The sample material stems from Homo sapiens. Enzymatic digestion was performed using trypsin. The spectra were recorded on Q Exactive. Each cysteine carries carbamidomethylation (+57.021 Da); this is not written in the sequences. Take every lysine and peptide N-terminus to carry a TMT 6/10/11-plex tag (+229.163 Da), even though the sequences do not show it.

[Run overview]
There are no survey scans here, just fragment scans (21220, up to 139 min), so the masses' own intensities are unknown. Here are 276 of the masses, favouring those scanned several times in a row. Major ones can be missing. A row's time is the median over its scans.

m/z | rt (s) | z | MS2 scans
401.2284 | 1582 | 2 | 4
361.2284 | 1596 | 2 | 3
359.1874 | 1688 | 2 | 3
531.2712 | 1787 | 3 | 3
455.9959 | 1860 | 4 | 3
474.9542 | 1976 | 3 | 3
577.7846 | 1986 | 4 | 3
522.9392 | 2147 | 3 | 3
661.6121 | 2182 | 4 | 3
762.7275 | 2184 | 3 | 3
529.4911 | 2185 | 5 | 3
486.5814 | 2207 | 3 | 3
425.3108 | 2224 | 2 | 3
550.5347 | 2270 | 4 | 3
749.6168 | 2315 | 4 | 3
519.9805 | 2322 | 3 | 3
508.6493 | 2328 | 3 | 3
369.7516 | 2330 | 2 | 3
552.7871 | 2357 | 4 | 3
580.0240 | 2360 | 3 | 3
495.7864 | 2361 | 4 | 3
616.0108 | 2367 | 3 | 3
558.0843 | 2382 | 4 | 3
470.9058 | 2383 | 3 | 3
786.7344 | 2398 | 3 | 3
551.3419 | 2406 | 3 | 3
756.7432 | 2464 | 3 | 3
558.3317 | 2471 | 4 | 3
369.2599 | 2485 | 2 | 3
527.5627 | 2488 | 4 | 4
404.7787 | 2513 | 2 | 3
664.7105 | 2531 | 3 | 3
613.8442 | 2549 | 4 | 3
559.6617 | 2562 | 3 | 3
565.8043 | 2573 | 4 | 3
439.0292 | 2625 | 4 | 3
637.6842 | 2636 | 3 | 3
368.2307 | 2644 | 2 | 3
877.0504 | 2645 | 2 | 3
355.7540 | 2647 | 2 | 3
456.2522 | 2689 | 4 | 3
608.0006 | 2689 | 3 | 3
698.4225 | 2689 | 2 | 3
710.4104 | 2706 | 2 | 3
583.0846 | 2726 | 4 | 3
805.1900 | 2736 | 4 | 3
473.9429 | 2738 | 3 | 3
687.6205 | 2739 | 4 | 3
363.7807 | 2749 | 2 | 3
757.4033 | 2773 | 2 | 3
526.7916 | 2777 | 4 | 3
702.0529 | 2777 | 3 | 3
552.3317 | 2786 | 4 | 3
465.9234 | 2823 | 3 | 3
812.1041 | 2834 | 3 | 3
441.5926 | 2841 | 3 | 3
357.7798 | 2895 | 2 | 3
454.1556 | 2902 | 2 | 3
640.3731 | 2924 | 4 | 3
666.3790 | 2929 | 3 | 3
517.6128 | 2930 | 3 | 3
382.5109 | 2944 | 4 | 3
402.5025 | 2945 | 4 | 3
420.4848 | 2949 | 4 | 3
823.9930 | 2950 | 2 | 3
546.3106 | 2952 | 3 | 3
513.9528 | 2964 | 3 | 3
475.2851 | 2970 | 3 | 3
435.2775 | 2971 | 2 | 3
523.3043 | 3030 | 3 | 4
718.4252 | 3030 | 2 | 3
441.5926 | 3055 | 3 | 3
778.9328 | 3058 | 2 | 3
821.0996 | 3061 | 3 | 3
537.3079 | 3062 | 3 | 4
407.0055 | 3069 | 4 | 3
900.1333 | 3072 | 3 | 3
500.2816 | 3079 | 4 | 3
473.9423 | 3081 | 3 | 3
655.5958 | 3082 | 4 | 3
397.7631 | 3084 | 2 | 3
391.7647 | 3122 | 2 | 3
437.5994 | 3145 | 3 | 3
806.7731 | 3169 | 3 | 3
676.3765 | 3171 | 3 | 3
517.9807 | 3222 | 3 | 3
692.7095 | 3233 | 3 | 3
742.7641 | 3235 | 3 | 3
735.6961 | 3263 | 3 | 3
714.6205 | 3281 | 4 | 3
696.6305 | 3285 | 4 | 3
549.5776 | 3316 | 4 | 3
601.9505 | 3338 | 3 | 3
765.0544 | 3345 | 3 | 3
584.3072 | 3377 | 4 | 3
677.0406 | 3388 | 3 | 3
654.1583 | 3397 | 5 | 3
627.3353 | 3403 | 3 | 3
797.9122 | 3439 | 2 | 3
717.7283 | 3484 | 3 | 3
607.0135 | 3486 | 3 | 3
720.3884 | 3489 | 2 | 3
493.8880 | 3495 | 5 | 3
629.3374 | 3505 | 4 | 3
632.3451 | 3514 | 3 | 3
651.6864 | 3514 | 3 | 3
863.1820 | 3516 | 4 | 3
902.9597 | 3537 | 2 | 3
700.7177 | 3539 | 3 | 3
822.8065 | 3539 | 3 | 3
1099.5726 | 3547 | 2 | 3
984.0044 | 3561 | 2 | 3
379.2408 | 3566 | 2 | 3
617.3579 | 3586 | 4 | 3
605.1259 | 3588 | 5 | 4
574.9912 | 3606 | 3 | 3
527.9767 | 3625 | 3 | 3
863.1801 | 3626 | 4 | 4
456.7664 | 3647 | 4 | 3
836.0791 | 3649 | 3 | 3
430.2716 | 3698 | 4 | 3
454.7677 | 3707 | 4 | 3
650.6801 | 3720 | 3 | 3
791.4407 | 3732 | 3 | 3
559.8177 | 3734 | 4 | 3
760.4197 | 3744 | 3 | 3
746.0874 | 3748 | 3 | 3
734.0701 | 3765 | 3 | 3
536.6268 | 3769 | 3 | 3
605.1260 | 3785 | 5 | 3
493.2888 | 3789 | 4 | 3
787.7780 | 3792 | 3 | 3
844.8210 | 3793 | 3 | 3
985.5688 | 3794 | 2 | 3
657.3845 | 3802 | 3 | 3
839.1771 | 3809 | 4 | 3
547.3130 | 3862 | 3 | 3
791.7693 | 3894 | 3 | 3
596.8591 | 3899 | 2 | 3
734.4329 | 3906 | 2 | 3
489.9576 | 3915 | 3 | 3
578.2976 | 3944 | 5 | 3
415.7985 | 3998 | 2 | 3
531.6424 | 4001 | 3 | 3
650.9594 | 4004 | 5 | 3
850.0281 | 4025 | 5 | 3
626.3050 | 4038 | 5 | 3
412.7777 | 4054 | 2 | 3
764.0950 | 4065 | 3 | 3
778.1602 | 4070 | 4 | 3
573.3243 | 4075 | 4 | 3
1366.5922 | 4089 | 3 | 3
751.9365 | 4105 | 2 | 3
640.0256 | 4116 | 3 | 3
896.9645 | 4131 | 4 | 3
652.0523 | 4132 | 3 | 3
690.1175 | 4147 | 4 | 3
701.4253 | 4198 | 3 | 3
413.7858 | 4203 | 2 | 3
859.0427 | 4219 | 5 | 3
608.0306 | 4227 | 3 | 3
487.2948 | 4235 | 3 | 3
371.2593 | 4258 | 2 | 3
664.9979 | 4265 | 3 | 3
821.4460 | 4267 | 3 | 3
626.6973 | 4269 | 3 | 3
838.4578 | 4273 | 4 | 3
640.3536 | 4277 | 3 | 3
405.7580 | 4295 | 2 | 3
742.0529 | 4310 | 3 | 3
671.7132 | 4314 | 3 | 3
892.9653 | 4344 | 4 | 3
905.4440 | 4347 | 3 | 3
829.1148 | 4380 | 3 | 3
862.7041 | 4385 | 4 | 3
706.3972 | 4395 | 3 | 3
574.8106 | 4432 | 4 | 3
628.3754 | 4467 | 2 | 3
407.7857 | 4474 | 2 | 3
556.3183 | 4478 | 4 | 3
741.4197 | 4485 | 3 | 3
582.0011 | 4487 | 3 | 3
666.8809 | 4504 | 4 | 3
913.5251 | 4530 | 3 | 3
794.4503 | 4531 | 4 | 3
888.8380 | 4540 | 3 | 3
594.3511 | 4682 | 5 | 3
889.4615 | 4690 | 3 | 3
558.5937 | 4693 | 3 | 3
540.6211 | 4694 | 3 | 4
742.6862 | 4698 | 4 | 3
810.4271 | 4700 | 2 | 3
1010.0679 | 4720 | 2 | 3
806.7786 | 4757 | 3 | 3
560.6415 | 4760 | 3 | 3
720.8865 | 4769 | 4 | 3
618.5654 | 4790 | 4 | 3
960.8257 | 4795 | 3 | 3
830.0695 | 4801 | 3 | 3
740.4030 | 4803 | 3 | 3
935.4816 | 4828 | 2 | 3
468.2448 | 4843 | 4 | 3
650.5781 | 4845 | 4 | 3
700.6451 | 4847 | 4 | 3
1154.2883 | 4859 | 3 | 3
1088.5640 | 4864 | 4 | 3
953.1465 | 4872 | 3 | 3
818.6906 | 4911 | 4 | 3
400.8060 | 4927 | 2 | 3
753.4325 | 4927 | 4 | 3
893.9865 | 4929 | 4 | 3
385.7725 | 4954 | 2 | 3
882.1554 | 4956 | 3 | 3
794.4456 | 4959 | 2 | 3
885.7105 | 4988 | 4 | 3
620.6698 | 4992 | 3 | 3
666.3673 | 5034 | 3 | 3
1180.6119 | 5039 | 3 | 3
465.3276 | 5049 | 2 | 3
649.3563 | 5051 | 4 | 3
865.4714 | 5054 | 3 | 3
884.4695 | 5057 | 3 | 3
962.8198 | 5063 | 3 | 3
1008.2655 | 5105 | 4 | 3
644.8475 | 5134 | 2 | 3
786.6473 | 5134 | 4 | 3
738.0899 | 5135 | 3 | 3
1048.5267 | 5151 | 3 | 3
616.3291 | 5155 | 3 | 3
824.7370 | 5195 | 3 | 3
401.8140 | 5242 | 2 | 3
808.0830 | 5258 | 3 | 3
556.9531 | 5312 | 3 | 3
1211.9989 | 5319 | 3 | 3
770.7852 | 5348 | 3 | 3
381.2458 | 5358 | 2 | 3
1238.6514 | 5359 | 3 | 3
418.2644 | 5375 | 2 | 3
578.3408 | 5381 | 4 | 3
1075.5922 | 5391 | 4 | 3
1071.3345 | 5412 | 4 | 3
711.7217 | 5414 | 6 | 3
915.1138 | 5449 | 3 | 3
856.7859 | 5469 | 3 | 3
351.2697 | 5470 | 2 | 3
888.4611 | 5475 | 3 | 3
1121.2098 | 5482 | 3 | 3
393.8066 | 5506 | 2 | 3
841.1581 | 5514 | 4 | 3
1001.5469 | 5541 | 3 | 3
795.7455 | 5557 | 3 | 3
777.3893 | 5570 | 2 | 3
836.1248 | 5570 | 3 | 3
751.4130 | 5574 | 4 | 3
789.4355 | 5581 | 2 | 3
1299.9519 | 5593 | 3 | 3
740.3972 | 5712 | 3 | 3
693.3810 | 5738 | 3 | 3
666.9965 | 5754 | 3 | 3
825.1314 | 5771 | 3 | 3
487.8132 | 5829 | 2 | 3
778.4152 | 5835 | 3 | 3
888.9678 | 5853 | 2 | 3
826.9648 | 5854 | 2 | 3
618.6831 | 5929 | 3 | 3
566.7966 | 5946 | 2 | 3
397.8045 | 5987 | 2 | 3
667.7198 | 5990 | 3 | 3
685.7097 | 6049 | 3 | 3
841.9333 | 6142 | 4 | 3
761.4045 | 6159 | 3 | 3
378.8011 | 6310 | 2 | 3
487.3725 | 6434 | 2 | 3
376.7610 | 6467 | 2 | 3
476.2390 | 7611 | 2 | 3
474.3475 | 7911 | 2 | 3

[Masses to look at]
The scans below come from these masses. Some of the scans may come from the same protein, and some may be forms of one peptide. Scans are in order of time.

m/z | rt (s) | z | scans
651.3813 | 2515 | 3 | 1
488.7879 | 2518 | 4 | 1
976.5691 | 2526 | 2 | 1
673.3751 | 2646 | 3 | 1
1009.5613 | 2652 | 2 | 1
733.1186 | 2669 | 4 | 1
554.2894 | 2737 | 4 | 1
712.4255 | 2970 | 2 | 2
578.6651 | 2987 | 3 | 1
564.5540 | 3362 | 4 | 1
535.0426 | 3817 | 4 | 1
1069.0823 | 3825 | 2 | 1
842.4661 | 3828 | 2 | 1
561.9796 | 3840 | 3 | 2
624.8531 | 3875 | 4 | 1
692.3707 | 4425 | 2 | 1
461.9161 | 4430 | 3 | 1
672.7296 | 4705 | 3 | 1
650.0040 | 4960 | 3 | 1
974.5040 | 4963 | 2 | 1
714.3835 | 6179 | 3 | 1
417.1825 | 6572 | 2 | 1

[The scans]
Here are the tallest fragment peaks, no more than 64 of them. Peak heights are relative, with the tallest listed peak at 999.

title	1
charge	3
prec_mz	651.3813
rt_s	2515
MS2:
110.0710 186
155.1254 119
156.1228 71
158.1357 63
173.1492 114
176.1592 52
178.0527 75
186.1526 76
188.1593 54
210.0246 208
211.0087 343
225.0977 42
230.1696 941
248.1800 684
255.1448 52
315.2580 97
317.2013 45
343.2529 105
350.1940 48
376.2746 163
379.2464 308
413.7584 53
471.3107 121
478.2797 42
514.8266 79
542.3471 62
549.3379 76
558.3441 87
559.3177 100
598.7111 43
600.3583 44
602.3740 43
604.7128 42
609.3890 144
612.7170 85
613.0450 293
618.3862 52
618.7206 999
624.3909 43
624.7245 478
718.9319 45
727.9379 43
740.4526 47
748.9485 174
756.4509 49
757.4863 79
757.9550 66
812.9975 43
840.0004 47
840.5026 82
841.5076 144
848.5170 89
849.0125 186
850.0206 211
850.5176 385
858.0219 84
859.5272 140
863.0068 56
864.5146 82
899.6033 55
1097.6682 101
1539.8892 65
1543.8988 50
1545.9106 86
Top candidate: LQAKES(+79.97)PQRK
Match probability: 99%
Source protein: WD repeat-containing protein 43 (WDR43, Q15061)
Peak identities:
mz,ion
230.1696,cleaved tag
315.2580,a1
343.2529,b1
376.2746,y1
379.2464,y4 2+
413.7584,y5-H3PO4 2+
471.3107,b2
478.2797,y6-H3PO4 2+
514.8266,b5 2+
542.3471,b3
549.3379,b6-H3PO4 2+
558.3441,internal AKE
618.7206,precursor-H3PO4 3+
740.4526,y4-NH3
756.4509,y9-H3PO4 2+
757.4863,y4
899.6033,b4
1097.6682,b6-H3PO4

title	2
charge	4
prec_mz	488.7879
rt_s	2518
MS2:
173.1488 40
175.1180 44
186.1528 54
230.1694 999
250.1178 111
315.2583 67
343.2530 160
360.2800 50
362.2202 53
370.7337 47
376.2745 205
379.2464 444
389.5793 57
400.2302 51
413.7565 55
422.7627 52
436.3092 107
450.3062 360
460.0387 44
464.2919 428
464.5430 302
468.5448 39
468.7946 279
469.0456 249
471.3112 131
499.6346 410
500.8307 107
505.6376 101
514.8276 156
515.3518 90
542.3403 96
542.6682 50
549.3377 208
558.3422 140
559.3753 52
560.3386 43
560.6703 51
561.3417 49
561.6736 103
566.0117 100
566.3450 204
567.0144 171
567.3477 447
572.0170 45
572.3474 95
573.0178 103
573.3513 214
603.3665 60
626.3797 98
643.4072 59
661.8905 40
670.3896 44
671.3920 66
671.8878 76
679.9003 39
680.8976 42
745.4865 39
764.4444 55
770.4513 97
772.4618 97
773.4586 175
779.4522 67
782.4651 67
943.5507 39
Same neutral mass as scan 1, at another charge and at about the same time. Recurring here: that scan's b1, b2, b5 2+, y1 and y4 2+.
Top candidate: LQAKES(+79.97)PQRK
Match probability: 99%
Source protein: WD repeat-containing protein 43 (WDR43, Q15061)
Peak identities:
mz,ion
230.1694,cleaved tag
315.2583,a1
343.2530,b1
370.7337,y4-NH3 2+
376.2745,y1
379.2464,y4 2+
413.7565,y5-H3PO4 2+
450.3062,b4 2+
464.2919,precursor-H3PO4 4+
464.5430,precursor-H3PO4 4+ iso1
471.3112,b2
514.8276,b5 2+
515.3518,y2-NH3
549.3377,b6-H3PO4 2+
558.3422,internal AKE
643.4072,y3-NH3
661.8905,b8-H3PO4 2+

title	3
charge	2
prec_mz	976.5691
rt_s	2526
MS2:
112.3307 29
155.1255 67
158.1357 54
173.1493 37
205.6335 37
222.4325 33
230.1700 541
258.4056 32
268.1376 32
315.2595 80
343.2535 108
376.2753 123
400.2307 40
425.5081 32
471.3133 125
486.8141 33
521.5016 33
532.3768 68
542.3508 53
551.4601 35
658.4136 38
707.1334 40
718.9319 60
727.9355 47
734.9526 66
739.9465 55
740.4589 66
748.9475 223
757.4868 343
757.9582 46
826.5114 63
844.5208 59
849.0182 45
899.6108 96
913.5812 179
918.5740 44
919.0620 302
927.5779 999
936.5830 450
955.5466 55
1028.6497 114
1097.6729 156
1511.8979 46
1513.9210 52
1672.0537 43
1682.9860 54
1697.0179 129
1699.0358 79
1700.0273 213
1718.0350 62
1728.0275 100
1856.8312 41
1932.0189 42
The same neutral mass as scan 2, in a different charge state and at about the same time. Recurring here: scan 2's b1, b2 and y1.
Top candidate: LQAKES(+79.97)PQRK
Match probability: 99%
Source protein: WD repeat-containing protein 43 (WDR43, Q15061)
Peak identities:
mz,ion
230.1700,cleaved tag
315.2595,a1
343.2535,b1
376.2753,y1
471.3133,b2
532.3768,y2
542.3508,b3
739.9465,b9-H3PO4 2+
740.4589,y4-NH3
757.4868,y4
826.5114,y5-H3PO4
899.6108,b4
927.5779,precursor-H3PO4 2+
955.5466,y6-H3PO4
1028.6497,b5
1097.6729,b6-H3PO4
1511.8979,y9-H3PO4

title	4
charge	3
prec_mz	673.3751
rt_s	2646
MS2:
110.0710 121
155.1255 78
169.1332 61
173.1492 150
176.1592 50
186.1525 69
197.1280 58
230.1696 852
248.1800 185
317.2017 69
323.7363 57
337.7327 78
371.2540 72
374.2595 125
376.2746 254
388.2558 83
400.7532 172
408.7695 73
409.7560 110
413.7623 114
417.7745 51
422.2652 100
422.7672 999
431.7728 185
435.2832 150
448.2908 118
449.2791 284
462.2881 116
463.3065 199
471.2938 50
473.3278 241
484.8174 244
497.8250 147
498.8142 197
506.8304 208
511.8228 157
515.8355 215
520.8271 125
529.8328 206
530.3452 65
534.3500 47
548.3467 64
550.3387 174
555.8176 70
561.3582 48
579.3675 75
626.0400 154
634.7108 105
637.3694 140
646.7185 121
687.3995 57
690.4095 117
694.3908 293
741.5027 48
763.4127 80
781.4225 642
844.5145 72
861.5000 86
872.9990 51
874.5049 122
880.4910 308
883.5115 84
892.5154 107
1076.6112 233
Top candidate: SKTS(+79.97)PVVSGSSSK
Match probability: 98%
Source protein: Centrosomal protein of 170 kDa (CEP170, Q5SW79)
Peak identities:
mz,ion
230.1696,cleaved tag
317.2017,b1
337.7327,b2 2+
376.2746,y1
388.2558,b3 2+
422.7672,b4-H3PO4 2+
463.3065,y2
471.2938,b5-H3PO4 2+
520.8271,b6-H3PO4 2+
550.3387,y3
637.3694,y4
694.3908,y5
763.4127,y6-H2O
781.4225,y6
880.4910,y7
1076.6112,y9

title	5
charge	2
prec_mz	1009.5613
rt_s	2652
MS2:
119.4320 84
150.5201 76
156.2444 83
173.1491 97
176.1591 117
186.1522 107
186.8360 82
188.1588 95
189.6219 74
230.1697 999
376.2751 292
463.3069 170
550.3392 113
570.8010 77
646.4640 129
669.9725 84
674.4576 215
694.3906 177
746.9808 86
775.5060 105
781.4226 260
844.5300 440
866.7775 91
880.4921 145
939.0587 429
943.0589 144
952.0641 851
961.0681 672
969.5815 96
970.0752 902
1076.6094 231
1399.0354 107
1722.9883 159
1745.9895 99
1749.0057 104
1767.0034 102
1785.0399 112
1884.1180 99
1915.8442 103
The same neutral mass as scan 4, at another charge and at about the same time. Recurring here: scan 4's y1, y2, y3, y5, y6, y7 and y9.
Top candidate: SKTS(+79.97)PVVSGSSSK
Match probability: 99%
Source protein: Centrosomal protein of 170 kDa (CEP170, Q5SW79)
Peak identities:
mz,ion
230.1697,cleaved tag
376.2751,y1
463.3069,y2
550.3392,y3
646.4640,a2
674.4576,b2
694.3906,y5
775.5060,b3
781.4226,y6
844.5300,b4-H3PO4
880.4921,y7
1076.6094,y9

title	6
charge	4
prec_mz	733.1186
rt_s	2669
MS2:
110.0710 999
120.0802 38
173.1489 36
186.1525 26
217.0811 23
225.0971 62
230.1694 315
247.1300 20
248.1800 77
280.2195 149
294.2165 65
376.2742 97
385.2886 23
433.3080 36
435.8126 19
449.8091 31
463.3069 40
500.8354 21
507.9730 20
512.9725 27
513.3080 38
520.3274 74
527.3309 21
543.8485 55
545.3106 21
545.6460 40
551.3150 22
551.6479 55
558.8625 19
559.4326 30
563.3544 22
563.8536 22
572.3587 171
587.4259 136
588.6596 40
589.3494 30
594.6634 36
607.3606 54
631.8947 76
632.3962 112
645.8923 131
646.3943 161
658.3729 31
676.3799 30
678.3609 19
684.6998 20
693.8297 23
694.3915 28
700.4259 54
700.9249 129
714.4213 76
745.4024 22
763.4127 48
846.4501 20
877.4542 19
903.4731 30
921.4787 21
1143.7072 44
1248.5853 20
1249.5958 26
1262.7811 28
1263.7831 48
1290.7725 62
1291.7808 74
Top candidate: KPLTTSGFHHSEEGTS(+79.97)SSGSK isolated at M+1
Match probability: 70%
Close rivals: KPLTTSGFHHSEEGTSS(+79.97)SGSK isolated at M+1 [15%]; KPLTTSGFHHSEEGT(+79.97)SSSGSK isolated at M+1 [5%]
Source protein: Centrosomal protein of 170 kDa (CEP170, Q5SW79)
Peak identities (first sequence):
mz,ion
110.0710,H immonium
120.0802,F immonium
217.0811,internal SE
225.0971,internal HS
230.1694,cleaved tag
294.2165,b1 2+
376.2742,y1
449.8091,b4 2+
463.3069,y2
520.3274,y3
543.8485,b6 2+
551.3150,b11 3+
551.6479,b11 3+ iso1
559.4326,a1
563.3544,b7-H2O 2+
563.8536,b7-H2O 2+ iso1
572.3587,b7 2+
587.4259,b1
589.3494,y4-H2O
607.3606,y4
645.8923,b8 2+
646.3943,b8 2+ iso1
676.3799,y5-H2O
694.3915,y5
714.4213,b9 2+
763.4127,y6-H3PO4
921.4787,y8-H3PO4
1143.7072,b7
1262.7811,a8
1263.7831,a8 iso1
1290.7725,b8
1291.7808,b8 iso1

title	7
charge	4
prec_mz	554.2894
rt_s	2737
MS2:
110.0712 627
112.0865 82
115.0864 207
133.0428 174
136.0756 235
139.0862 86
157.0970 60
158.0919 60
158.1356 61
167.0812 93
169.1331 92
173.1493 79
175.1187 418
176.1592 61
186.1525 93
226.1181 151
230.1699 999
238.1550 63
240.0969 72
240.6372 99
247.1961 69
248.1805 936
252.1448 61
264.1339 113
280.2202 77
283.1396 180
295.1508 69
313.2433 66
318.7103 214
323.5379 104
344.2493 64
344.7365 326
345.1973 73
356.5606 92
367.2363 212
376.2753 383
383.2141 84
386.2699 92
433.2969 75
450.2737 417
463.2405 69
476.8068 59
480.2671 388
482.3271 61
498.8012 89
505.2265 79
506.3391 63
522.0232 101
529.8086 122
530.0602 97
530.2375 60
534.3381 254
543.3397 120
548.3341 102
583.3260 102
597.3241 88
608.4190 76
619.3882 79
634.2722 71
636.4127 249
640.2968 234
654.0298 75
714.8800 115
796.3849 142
Top candidate: RLHPPS(+79.97)PVPQGVCPAHR
Match probability: 99%
Source protein: E3 ubiquitin-protein ligase TRIM11 (TRIM11, Q96F44)
Peak identities:
mz,ion
110.0712,H immonium
112.0865,R-NH3 immonium
133.0428,C(cam) immonium
158.0919,y1-NH3
175.1187,y1
230.1699,cleaved tag
240.6372,y4 2+
283.1396,internal PQG
295.1508,y2-NH3
318.7103,b3 2+
367.2363,b4 2+
383.2141,y3
386.2699,b1
450.2737,b6-H3PO4 2+
463.2405,y4-NH3
480.2671,y4
482.3271,b2-NH3
498.8012,b7-H3PO4 2+
548.3341,b8-H3PO4 2+
597.3241,b8 2+
608.4190,a3
619.3882,b3-NH3
636.4127,b3
640.2968,y5
796.3849,y7

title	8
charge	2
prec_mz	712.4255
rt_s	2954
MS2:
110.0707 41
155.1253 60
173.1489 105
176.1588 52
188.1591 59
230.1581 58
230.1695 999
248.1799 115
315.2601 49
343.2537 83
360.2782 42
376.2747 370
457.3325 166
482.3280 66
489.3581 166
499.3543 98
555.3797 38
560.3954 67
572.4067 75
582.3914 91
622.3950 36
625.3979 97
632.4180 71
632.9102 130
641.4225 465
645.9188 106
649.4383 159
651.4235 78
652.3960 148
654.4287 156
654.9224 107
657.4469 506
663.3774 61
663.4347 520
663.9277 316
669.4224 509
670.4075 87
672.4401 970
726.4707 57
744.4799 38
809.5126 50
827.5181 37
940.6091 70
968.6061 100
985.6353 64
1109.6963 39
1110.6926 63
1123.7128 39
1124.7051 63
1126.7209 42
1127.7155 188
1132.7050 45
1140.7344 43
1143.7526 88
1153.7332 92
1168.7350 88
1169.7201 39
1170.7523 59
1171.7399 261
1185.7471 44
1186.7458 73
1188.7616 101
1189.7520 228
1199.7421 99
Top candidate: LRT(+79.97)SPALK
Match probability: 50%
Close rivals: LRTS(+79.97)PALK [45%]
Source protein: Centrosomal protein of 170 kDa (CEP170, Q5SW79)
Peak identities (first sequence):
mz,ion
230.1695,cleaved tag
315.2601,a1
343.2537,b1
376.2747,y1
482.3280,b2-NH3
489.3581,y2
499.3543,b2
560.3954,y3
582.3914,b3-H3PO4
657.4469,y4
663.4347,precursor-H3PO4 2+
669.4224,b4-H3PO4
726.4707,y5-H2O
744.4799,y5
827.5181,y6-H3PO4

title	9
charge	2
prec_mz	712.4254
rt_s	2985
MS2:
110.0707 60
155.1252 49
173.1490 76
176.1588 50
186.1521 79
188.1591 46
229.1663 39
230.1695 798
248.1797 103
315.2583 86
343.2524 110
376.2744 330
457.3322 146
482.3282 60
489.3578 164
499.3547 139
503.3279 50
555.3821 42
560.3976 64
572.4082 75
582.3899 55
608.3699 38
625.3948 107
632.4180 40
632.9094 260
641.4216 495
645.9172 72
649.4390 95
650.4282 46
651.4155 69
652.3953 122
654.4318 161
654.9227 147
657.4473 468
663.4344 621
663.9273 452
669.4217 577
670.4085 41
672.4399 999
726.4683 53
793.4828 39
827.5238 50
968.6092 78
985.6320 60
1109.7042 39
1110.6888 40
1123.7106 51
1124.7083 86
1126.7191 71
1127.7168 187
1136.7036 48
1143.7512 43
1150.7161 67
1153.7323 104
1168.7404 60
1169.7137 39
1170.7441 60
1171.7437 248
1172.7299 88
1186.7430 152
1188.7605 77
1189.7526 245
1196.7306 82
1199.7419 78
Top candidate: LRTS(+79.97)PALK
Match probability: 95%
Close rivals: LRT(+79.97)SPALK [5%]
Source protein: Centrosomal protein of 170 kDa (CEP170, Q5SW79)
Peak identities (first sequence):
mz,ion
230.1695,cleaved tag
315.2583,a1
343.2524,b1
376.2744,y1
482.3282,b2-NH3
489.3578,y2
499.3547,b2
560.3976,y3
572.4082,a3
582.3899,b3-H2O
657.4473,y4
663.4344,precursor-H3PO4 2+
669.4217,b4-H3PO4
726.4683,y5-H3PO4
827.5238,y6-H3PO4

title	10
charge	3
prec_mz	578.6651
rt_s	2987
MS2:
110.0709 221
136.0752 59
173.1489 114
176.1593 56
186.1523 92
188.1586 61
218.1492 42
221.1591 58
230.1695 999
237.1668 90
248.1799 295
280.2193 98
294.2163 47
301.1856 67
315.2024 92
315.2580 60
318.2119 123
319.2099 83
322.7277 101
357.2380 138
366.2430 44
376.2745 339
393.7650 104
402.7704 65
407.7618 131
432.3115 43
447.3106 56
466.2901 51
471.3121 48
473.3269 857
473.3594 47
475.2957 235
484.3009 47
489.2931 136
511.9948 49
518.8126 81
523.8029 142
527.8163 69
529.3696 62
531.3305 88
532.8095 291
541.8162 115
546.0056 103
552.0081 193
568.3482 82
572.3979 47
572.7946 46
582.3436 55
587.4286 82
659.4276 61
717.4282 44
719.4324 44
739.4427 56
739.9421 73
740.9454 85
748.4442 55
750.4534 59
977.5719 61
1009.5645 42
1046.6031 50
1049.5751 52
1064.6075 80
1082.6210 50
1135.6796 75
Top candidate: KGS(+79.97)TYSVPK
Match probability: 70%
Close rivals: KGST(+79.97)YSVPK [30%]
Source protein: Spermatogenesis-associated protein 33 (SPATA33, Q96N06)
Peak identities (first sequence):
mz,ion
136.0752,Y immonium
230.1695,cleaved tag
237.1668,y2 2+
294.2163,b1 2+
322.7277,b2 2+
357.2380,b3-H3PO4 2+
376.2745,y1
407.7618,b4-H3PO4 2+
473.3269,y2
489.2931,b5-H3PO4 2+
532.8095,b6-H3PO4 2+
546.0056,precursor-H3PO4 3+
572.3979,y3
572.7946,b6-H2O 2+
582.3436,b7-H3PO4 2+
587.4286,b1
659.4276,y4
977.5719,b5-H3PO4
1049.5751,y8-H3PO4
1064.6075,b6-H3PO4

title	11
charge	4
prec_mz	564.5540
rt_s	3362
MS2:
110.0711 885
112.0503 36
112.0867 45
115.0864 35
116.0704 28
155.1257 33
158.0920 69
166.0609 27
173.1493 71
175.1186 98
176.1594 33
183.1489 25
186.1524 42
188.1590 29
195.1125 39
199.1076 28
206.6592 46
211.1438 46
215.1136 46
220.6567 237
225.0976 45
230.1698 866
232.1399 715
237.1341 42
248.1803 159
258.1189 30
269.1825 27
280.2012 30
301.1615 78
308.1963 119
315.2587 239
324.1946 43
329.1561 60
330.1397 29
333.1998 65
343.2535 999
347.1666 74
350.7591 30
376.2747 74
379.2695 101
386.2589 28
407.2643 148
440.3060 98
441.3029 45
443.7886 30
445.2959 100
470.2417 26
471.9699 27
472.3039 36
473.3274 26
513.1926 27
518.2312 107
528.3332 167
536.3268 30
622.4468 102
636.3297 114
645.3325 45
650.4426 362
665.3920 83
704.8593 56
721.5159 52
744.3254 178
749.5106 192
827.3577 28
Top candidate: IPPLVHSKT(+79.97)PEGNN(+0.98)GR
Match probability: 75%
Source protein: Centrosomal protein of 170 kDa (CEP170, Q5SW79) (or a close relative), if the peptide is right
Peak identities:
mz,ion
110.0711,H immonium
112.0867,R-NH3 immonium
158.0920,y1-NH3
175.1186,y1
183.1489,internal PL-CO
195.1125,internal PP
211.1438,internal PL
215.1136,y2-NH3
225.0976,internal HS
230.1698,cleaved tag
232.1399,y2
237.1341,internal VH
308.1963,internal PPL
315.2587,a1
329.1561,y3-H2O
330.1397,y3-NH3
343.2535,b1
347.1666,y3
407.2643,internal PPLV
440.3060,b2
443.7886,b6 2+
445.2959,internal SK
513.1926,internal PEGNN(+0.98)
518.2312,y5
622.4468,a4
636.3297,y10-H3PO4 2+
650.4426,b4
704.8593,y11-H3PO4 2+
721.5159,a5
744.3254,y7
749.5106,b5
827.3577,y8-H3PO4

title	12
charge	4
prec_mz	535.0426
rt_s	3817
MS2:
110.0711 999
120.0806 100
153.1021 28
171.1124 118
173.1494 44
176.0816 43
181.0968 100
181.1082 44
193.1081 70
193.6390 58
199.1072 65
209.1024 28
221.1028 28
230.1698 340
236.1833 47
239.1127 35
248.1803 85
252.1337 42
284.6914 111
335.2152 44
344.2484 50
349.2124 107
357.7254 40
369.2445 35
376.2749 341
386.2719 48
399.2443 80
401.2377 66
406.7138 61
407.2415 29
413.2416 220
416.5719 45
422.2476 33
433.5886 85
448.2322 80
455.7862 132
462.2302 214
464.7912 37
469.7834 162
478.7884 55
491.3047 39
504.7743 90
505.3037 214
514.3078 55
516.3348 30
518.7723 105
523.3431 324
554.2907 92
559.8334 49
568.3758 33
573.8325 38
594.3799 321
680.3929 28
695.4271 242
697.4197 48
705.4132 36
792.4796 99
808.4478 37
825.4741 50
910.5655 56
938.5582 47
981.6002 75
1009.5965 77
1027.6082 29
Top candidate: RLS(+79.97)EQLAHTPTAFK
Match probability: 99%
Source protein: Isoform 2 of Phosphatidylinositol 4-kinase beta (PI4KB, Q9UBF8-2) (or a close relative)
Peak identities:
mz,ion
110.0711,H immonium
120.0806,F immonium
171.1124,internal TP-CO
181.0968,internal TP-H2O
181.1082,internal AH-CO
193.6390,b1 2+
199.1072,internal TP
209.1024,internal AH
221.1028,internal HT-H2O
230.1698,cleaved tag
239.1127,internal HT
284.6914,b3-H3PO4 2+
349.2124,b4-H3PO4 2+
376.2749,y1
386.2719,b1
413.2416,b5-H3PO4 2+
462.2302,b5 2+
469.7834,b6-H3PO4 2+
505.3037,b7-H3PO4 2+
518.7723,b6 2+
523.3431,y2
554.2907,b7 2+
568.3758,b3-H3PO4
573.8325,b8-H3PO4 2+
594.3799,y3
695.4271,y4
697.4197,b4-H3PO4
792.4796,y5
825.4741,b5-H3PO4
938.5582,b6-H3PO4
1009.5965,b7-H3PO4

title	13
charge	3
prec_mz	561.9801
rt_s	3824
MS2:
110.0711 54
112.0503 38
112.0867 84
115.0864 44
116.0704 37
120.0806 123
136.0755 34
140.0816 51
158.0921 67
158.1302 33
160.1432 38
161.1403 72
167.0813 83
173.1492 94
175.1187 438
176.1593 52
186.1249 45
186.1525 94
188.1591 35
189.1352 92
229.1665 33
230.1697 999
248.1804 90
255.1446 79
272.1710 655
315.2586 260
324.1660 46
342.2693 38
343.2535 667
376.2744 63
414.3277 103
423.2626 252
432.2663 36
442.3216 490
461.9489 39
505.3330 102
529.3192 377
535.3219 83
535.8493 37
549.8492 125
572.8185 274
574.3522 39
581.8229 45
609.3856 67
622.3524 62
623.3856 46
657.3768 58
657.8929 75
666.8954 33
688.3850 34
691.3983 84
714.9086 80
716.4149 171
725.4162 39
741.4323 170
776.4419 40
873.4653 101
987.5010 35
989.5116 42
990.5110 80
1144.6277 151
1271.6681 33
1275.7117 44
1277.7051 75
Top candidate: LVPSDKFS(+79.97)PR
Match probability: 99%
Source protein: Centrosomal protein of 170 kDa (CEP170, Q5SW79)
Peak identities:
mz,ion
112.0867,R-NH3 immonium
120.0806,F immonium
158.0921,y1-NH3
175.1187,y1
230.1697,cleaved tag
255.1446,y2-NH3
272.1710,y2
315.2586,a1
343.2535,b1
414.3277,a2
423.2626,y5-H3PO4 2+
442.3216,b2
505.3330,internal KF
529.3192,precursor-H3PO4 3+
549.8492,b6 2+
572.8185,y8-H3PO4 2+
622.3524,y9-H3PO4 2+
623.3856,b7 2+
657.3768,internal PSDK
657.8929,b8-H3PO4 2+
741.4323,b5
1144.6277,y8-H3PO4

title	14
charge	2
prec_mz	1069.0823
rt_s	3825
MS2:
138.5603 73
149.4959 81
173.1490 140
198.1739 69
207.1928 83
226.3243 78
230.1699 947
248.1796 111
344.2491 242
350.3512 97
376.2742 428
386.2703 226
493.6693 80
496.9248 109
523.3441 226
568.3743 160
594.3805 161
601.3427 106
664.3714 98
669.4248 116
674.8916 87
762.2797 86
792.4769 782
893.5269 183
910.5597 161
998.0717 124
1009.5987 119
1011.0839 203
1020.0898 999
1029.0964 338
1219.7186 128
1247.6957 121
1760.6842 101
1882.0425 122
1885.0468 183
The same neutral mass as scan 12, in a different charge state and at about the same time. Recurring here: scan 12's b1, y1, y2, y3 and y5.
Top candidate: RLS(+79.97)EQLAHTPTAFK
Match probability: 98%
Source protein: Isoform 2 of Phosphatidylinositol 4-kinase beta (PI4KB, Q9UBF8-2) (or a close relative)
Peak identities:
mz,ion
230.1699,cleaved tag
376.2742,y1
386.2703,b1
523.3441,y2
568.3743,b3-H3PO4
594.3805,y3
792.4769,y5
893.5269,y6
1009.5987,b7-H3PO4
1020.0898,precursor-H3PO4 2+
1247.6957,b9-H3PO4

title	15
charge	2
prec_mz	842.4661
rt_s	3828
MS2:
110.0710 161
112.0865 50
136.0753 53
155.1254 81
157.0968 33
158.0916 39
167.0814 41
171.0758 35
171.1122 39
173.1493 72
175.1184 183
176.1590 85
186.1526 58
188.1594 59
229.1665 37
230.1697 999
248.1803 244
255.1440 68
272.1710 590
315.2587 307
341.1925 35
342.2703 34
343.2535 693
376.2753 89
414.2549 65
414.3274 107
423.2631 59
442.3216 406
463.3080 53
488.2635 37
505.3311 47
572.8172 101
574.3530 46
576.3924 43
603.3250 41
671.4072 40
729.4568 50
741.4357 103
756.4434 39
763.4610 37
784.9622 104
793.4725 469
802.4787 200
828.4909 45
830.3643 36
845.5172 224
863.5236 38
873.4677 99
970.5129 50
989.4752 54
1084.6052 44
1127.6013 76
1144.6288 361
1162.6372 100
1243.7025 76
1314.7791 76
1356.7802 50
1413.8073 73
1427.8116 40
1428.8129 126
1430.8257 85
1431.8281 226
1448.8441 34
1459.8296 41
The same neutral mass as scan 13, at another charge and at about the same time. Recurring here: scan 13's b1, b2, b5, y1 and y2.
Top candidate: LVPSDKFS(+79.97)PR
Match probability: 99%
Source protein: Centrosomal protein of 170 kDa (CEP170, Q5SW79)
Peak identities:
mz,ion
112.0865,R-NH3 immonium
158.0916,y1-NH3
175.1184,y1
230.1697,cleaved tag
255.1440,y2-NH3
272.1710,y2
315.2587,a1
341.1925,y3-H3PO4
343.2535,b1
414.3274,a2
423.2631,y5-H3PO4 2+
442.3216,b2
488.2635,y4-H3PO4
505.3311,internal KF
572.8172,y8-H3PO4 2+
741.4357,b5
793.4725,precursor-H3PO4 2+
845.5172,y5-H3PO4
1144.6288,y8-H3PO4
1243.7025,y9-H3PO4
1314.7791,b8-H3PO4

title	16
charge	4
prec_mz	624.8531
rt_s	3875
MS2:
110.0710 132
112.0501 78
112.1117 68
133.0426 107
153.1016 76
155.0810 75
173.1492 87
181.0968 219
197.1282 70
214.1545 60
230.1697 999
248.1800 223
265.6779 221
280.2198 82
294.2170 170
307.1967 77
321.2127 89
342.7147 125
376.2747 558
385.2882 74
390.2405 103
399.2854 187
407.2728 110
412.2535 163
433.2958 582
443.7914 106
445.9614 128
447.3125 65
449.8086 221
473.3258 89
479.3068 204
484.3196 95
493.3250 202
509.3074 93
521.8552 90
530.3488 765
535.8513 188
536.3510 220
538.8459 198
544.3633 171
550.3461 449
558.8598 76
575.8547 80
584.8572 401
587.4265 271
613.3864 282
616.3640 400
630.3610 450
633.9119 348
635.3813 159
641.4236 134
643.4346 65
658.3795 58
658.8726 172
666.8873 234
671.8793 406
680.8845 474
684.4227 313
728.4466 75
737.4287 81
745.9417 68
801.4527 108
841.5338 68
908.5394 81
Top candidate: KPLTSNCTIQIAT(+79.97)PGK
Match probability: 99%
Source protein: WD repeat-containing protein 43 (WDR43, Q15061)
Peak identities:
mz,ion
133.0426,C(cam) immonium
155.0810,internal PG
230.1697,cleaved tag
265.6779,y3 2+
294.2170,b1 2+
307.1967,y4-H3PO4 2+
342.7147,y5-H3PO4 2+
376.2747,y1
399.2854,b3 2+
433.2958,y2
449.8086,b4 2+
484.3196,b5-H2O 2+
493.3250,b5 2+
530.3488,y3
550.3461,b6 2+
587.4265,b1
613.3864,y4-H3PO4
630.3610,b7 2+
671.8793,b8-H2O 2+
680.8845,b8 2+
684.4227,y5-H3PO4
737.4287,b9 2+
801.4527,b10 2+

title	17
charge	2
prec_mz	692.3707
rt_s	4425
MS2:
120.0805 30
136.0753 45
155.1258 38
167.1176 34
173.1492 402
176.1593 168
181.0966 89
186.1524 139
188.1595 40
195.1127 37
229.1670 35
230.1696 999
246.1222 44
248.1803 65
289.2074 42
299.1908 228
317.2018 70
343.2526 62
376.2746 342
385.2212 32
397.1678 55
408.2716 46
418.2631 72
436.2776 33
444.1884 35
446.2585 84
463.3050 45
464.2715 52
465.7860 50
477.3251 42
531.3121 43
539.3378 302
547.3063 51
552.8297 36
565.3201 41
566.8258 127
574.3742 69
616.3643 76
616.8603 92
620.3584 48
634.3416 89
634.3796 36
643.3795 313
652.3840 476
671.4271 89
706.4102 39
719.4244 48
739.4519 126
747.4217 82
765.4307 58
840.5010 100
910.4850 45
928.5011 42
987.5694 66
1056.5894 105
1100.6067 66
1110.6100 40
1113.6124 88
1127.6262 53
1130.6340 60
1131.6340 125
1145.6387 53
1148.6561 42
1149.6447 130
Top candidate: S(+79.97)FTSLYK
Match probability: 98%
Source protein: Centrosomal protein of 170 kDa (CEP170, Q5SW79)
Peak identities:
mz,ion
120.0805,F immonium
136.0753,Y immonium
230.1696,cleaved tag
376.2746,y1
397.1678,b1
446.2585,b2-H3PO4
539.3378,y2
547.3063,b3-H3PO4
634.3416,b4-H3PO4
643.3795,precursor-H3PO4 2+
739.4519,y4
747.4217,b5-H3PO4
840.5010,y5
910.4850,b6-H3PO4
987.5694,y6

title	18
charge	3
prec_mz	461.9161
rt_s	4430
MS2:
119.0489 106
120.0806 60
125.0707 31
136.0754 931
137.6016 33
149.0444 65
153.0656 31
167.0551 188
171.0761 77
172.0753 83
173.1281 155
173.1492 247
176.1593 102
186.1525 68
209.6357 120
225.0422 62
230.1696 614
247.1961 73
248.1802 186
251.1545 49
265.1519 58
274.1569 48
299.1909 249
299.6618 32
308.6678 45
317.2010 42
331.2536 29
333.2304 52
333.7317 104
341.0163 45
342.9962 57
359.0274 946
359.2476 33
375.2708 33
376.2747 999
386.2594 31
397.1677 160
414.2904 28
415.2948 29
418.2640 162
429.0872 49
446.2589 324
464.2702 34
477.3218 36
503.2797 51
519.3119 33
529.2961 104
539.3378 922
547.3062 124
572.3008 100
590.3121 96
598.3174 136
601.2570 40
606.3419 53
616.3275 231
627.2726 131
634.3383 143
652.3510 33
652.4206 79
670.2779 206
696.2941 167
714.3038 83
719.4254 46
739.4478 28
The same neutral mass as scan 17, in a different charge state and at about the same time. Shared peaks include that scan's b1, y1, y2 and y4.
Top candidate: S(+79.97)FTSLYK
Match probability: 90%
Close rivals: SFT(+79.97)SLYK [10%]
Source protein: Centrosomal protein of 170 kDa (CEP170, Q5SW79)
Peak identities (first sequence):
mz,ion
120.0806,F immonium
136.0754,Y immonium
230.1696,cleaved tag
359.2476,y1-NH3
376.2747,y1
397.1677,b1
446.2589,b2-H3PO4
539.3378,y2
547.3062,b3-H3PO4
627.2726,b3-H2O
634.3383,b4-H3PO4
652.4206,y3
714.3038,b4-H2O
739.4478,y4

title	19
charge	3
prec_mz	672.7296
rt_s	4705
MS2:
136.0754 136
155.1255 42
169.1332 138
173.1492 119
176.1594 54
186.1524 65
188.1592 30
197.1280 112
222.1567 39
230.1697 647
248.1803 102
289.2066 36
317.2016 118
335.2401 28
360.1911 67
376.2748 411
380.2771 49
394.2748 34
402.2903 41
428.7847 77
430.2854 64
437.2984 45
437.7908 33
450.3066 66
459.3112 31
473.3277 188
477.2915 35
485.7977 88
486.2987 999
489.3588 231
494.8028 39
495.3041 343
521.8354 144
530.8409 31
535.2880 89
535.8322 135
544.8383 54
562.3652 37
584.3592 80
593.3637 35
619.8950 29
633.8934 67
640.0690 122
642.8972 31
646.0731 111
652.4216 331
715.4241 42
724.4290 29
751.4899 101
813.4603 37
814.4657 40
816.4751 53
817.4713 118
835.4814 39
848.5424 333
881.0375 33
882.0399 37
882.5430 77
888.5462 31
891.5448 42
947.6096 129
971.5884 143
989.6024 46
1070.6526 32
Top candidate: SIKS(+79.97)DVPVYLK
Match probability: 99%
Source protein: Centrosomal protein of 170 kDa (CEP170, Q5SW79)
Peak identities:
mz,ion
136.0754,Y immonium
169.1332,internal VP-CO
197.1280,internal VP
230.1697,cleaved tag
289.2066,a1
317.2016,b1
360.1911,internal PVY
376.2748,y1
394.2748,b3 2+
402.2903,a2
428.7847,b4-H3PO4 2+
430.2854,b2
486.2987,b5-H3PO4 2+
489.3588,y2
535.2880,b5 2+
535.8322,b6-H3PO4 2+
584.3592,b7-H3PO4 2+
633.8934,b8-H3PO4 2+
640.0690,precursor-H3PO4 3+
652.4216,y3
715.4241,b9-H3PO4 2+
751.4899,y4
848.5424,y5
947.6096,y6
971.5884,b5-H3PO4
1070.6526,b6-H3PO4

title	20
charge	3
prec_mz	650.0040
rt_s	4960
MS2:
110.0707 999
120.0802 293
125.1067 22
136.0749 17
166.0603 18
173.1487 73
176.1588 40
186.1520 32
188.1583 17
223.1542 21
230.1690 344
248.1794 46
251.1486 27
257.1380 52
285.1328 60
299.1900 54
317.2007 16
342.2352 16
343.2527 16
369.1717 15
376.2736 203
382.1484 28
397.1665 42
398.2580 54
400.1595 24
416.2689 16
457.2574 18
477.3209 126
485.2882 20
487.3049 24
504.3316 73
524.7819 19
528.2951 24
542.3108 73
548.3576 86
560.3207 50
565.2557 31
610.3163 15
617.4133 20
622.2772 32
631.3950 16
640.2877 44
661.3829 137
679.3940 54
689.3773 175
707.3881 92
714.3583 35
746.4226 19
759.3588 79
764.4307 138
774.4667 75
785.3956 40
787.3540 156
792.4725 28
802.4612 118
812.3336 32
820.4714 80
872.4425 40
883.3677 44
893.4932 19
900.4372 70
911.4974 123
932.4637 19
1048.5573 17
Top candidate: S(+79.97)VSGFLHFDTATK
Match probability: 85%
Close rivals: SVS(+79.97)GFLHFDTATK [15%]
Source protein: Nuclear pore complex protein Nup205 (NUP205, Q92621)
Peak identities (first sequence):
mz,ion
110.0707,H immonium
120.0802,F immonium
223.1542,internal LH-CO
230.1690,cleaved tag
251.1486,internal LH
257.1380,internal HF-CO
285.1328,internal HF
369.1717,a1
376.2736,y1
397.1665,b1
398.2580,b2-H3PO4
400.1595,internal HFD
477.3209,y2
485.2882,b3-H3PO4
524.7819,y7 2+
542.3108,b4-H3PO4
548.3576,y3
565.2557,b3-H2O
622.2772,b4-H2O
631.3950,y4-H2O
640.2877,b4
689.3773,b5-H3PO4
746.4226,y5-H2O
759.3588,a5
764.4307,y5
787.3540,b5
802.4612,b6-H3PO4
872.4425,a6
893.4932,y6-H2O
900.4372,b6
911.4974,y6
1048.5573,y7

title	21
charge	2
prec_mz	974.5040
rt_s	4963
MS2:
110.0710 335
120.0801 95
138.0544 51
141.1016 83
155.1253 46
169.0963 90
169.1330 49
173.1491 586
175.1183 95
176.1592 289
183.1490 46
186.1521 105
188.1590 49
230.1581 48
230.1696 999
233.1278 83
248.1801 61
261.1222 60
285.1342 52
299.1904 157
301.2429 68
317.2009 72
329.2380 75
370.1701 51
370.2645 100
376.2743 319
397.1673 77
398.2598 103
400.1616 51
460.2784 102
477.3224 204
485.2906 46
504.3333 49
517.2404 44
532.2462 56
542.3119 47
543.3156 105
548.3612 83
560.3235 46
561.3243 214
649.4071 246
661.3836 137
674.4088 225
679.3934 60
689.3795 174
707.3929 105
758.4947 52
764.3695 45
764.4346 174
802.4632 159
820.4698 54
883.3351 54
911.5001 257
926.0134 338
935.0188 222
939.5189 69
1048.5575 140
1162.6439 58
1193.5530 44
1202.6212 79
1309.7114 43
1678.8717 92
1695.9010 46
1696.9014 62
Same neutral mass as scan 20, at another charge and at about the same time. Recurring here: scan 20's b1, y1, y2, y3, y5, y6 and y7.
Top candidate: S(+79.97)VSGFLHFDTATK
Match probability: 95%
Close rivals: SVS(+79.97)GFLHFDTATK [5%]
Source protein: Nuclear pore complex protein Nup205 (NUP205, Q92621)
Peak identities (first sequence):
mz,ion
110.0710,H immonium
120.0801,F immonium
230.1696,cleaved tag
376.2743,y1
397.1673,b1
398.2598,b2-H3PO4
400.1616,internal HFD
477.3224,y2
485.2906,b3-H3PO4
542.3119,b4-H3PO4
548.3612,y3
649.4071,y4
689.3795,b5-H3PO4
764.4346,y5
802.4632,b6-H3PO4
911.5001,y6
939.5189,b7-H3PO4
1048.5575,y7

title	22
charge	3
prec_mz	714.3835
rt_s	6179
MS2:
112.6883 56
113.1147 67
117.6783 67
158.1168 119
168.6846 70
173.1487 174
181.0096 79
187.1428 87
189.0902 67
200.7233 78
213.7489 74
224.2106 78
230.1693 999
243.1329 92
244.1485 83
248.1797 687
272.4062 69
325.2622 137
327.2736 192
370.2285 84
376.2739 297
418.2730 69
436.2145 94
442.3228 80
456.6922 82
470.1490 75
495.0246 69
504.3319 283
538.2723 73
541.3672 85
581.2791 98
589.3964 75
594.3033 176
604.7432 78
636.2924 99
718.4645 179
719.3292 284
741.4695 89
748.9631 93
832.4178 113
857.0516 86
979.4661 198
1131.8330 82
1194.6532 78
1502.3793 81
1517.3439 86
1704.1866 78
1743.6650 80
Top candidate: AS(+79.97)PATIEMAIETLQK
Match probability: 90%
Source protein: Transcription factor RFX3 (RFX3, P48380)
Peak identities:
mz,ion
230.1693,cleaved tag
370.2285,b2-H3PO4
376.2739,y1
504.3319,y2
636.2924,b4
718.4645,y4
719.3292,b5-H2O
832.4178,b6-H2O
979.4661,b7

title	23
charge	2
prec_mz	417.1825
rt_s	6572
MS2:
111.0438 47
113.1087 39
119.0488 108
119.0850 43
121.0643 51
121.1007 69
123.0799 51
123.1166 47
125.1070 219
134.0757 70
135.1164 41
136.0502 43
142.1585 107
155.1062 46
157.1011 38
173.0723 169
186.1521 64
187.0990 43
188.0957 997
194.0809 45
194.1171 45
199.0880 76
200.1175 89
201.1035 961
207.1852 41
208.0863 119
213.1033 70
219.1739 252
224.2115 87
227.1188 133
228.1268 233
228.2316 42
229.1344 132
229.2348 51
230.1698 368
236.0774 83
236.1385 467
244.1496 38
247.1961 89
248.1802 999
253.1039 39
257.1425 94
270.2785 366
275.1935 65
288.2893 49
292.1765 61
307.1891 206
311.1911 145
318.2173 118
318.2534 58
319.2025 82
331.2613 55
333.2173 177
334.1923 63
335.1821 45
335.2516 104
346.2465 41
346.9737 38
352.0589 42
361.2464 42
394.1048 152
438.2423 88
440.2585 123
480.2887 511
Top candidate: unassigned

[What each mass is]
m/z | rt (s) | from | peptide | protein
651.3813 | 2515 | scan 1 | LQAKES(+79.97)PQRK | WDR43
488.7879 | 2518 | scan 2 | LQAKES(+79.97)PQRK | WDR43
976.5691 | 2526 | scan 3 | LQAKES(+79.97)PQRK | WDR43
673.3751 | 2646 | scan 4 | SKTS(+79.97)PVVSGSSSK | CEP170
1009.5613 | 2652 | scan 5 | SKTS(+79.97)PVVSGSSSK | CEP170
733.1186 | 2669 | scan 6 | KPLTTSGFHHSEEGTS(+79.97)SSGSK isolated at M+1 (site uncertain) | CEP170
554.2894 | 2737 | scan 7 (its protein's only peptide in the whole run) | RLHPPS(+79.97)PVPQGVCPAHR | TRIM11 (rests on one peptide)
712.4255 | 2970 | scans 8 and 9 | LRTS(+79.97)PALK (site uncertain) | CEP170
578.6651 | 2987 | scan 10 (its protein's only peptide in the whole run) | KGS(+79.97)TYSVPK (site uncertain) | SPATA33 (rests on one peptide)
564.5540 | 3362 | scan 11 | IPPLVHSKT(+79.97)PEGNN(+0.98)GR (uncertain) | CEP170 (or a close relative), if the peptide is right
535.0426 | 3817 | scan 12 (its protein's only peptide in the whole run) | RLS(+79.97)EQLAHTPTAFK | PI4KB (or a close relative) (rests on one peptide)
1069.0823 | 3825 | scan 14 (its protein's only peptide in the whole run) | RLS(+79.97)EQLAHTPTAFK | PI4KB (or a close relative) (rests on one peptide)
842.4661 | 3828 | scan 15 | LVPSDKFS(+79.97)PR | CEP170
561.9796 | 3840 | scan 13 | LVPSDKFS(+79.97)PR | CEP170
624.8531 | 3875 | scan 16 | KPLTSNCTIQIAT(+79.97)PGK | WDR43
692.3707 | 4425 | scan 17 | S(+79.97)FTSLYK | CEP170
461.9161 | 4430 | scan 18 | S(+79.97)FTSLYK (site uncertain) | CEP170
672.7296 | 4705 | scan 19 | SIKS(+79.97)DVPVYLK | CEP170
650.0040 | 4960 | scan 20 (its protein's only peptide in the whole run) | S(+79.97)VSGFLHFDTATK (site uncertain) | NUP205 (rests on one peptide)
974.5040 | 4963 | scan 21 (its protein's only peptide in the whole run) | S(+79.97)VSGFLHFDTATK (site uncertain) | NUP205 (rests on one peptide)
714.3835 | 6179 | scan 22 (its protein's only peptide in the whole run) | AS(+79.97)PATIEMAIETLQK | RFX3 (rests on one peptide)
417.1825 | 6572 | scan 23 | not assigned | -

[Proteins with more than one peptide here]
- Scans 1, 2, 3 and 16: 2 peptides of WD repeat-containing protein 43 (WDR43, Q15061). These scans cover residues 72-81 and 309-324 of its 677 residues.
- Scans 4, 5, 6, 8, 9, 13, 15, 17, 18 and 19: 6 peptides of Centrosomal protein of 170 kDa (CEP170, Q5SW79). These scans cover residues 356-366, 561-581, 958-964, 1076-1088, 1191-1200 and 1257-1264 of its 1584 residues. Scan 11 may belong here too.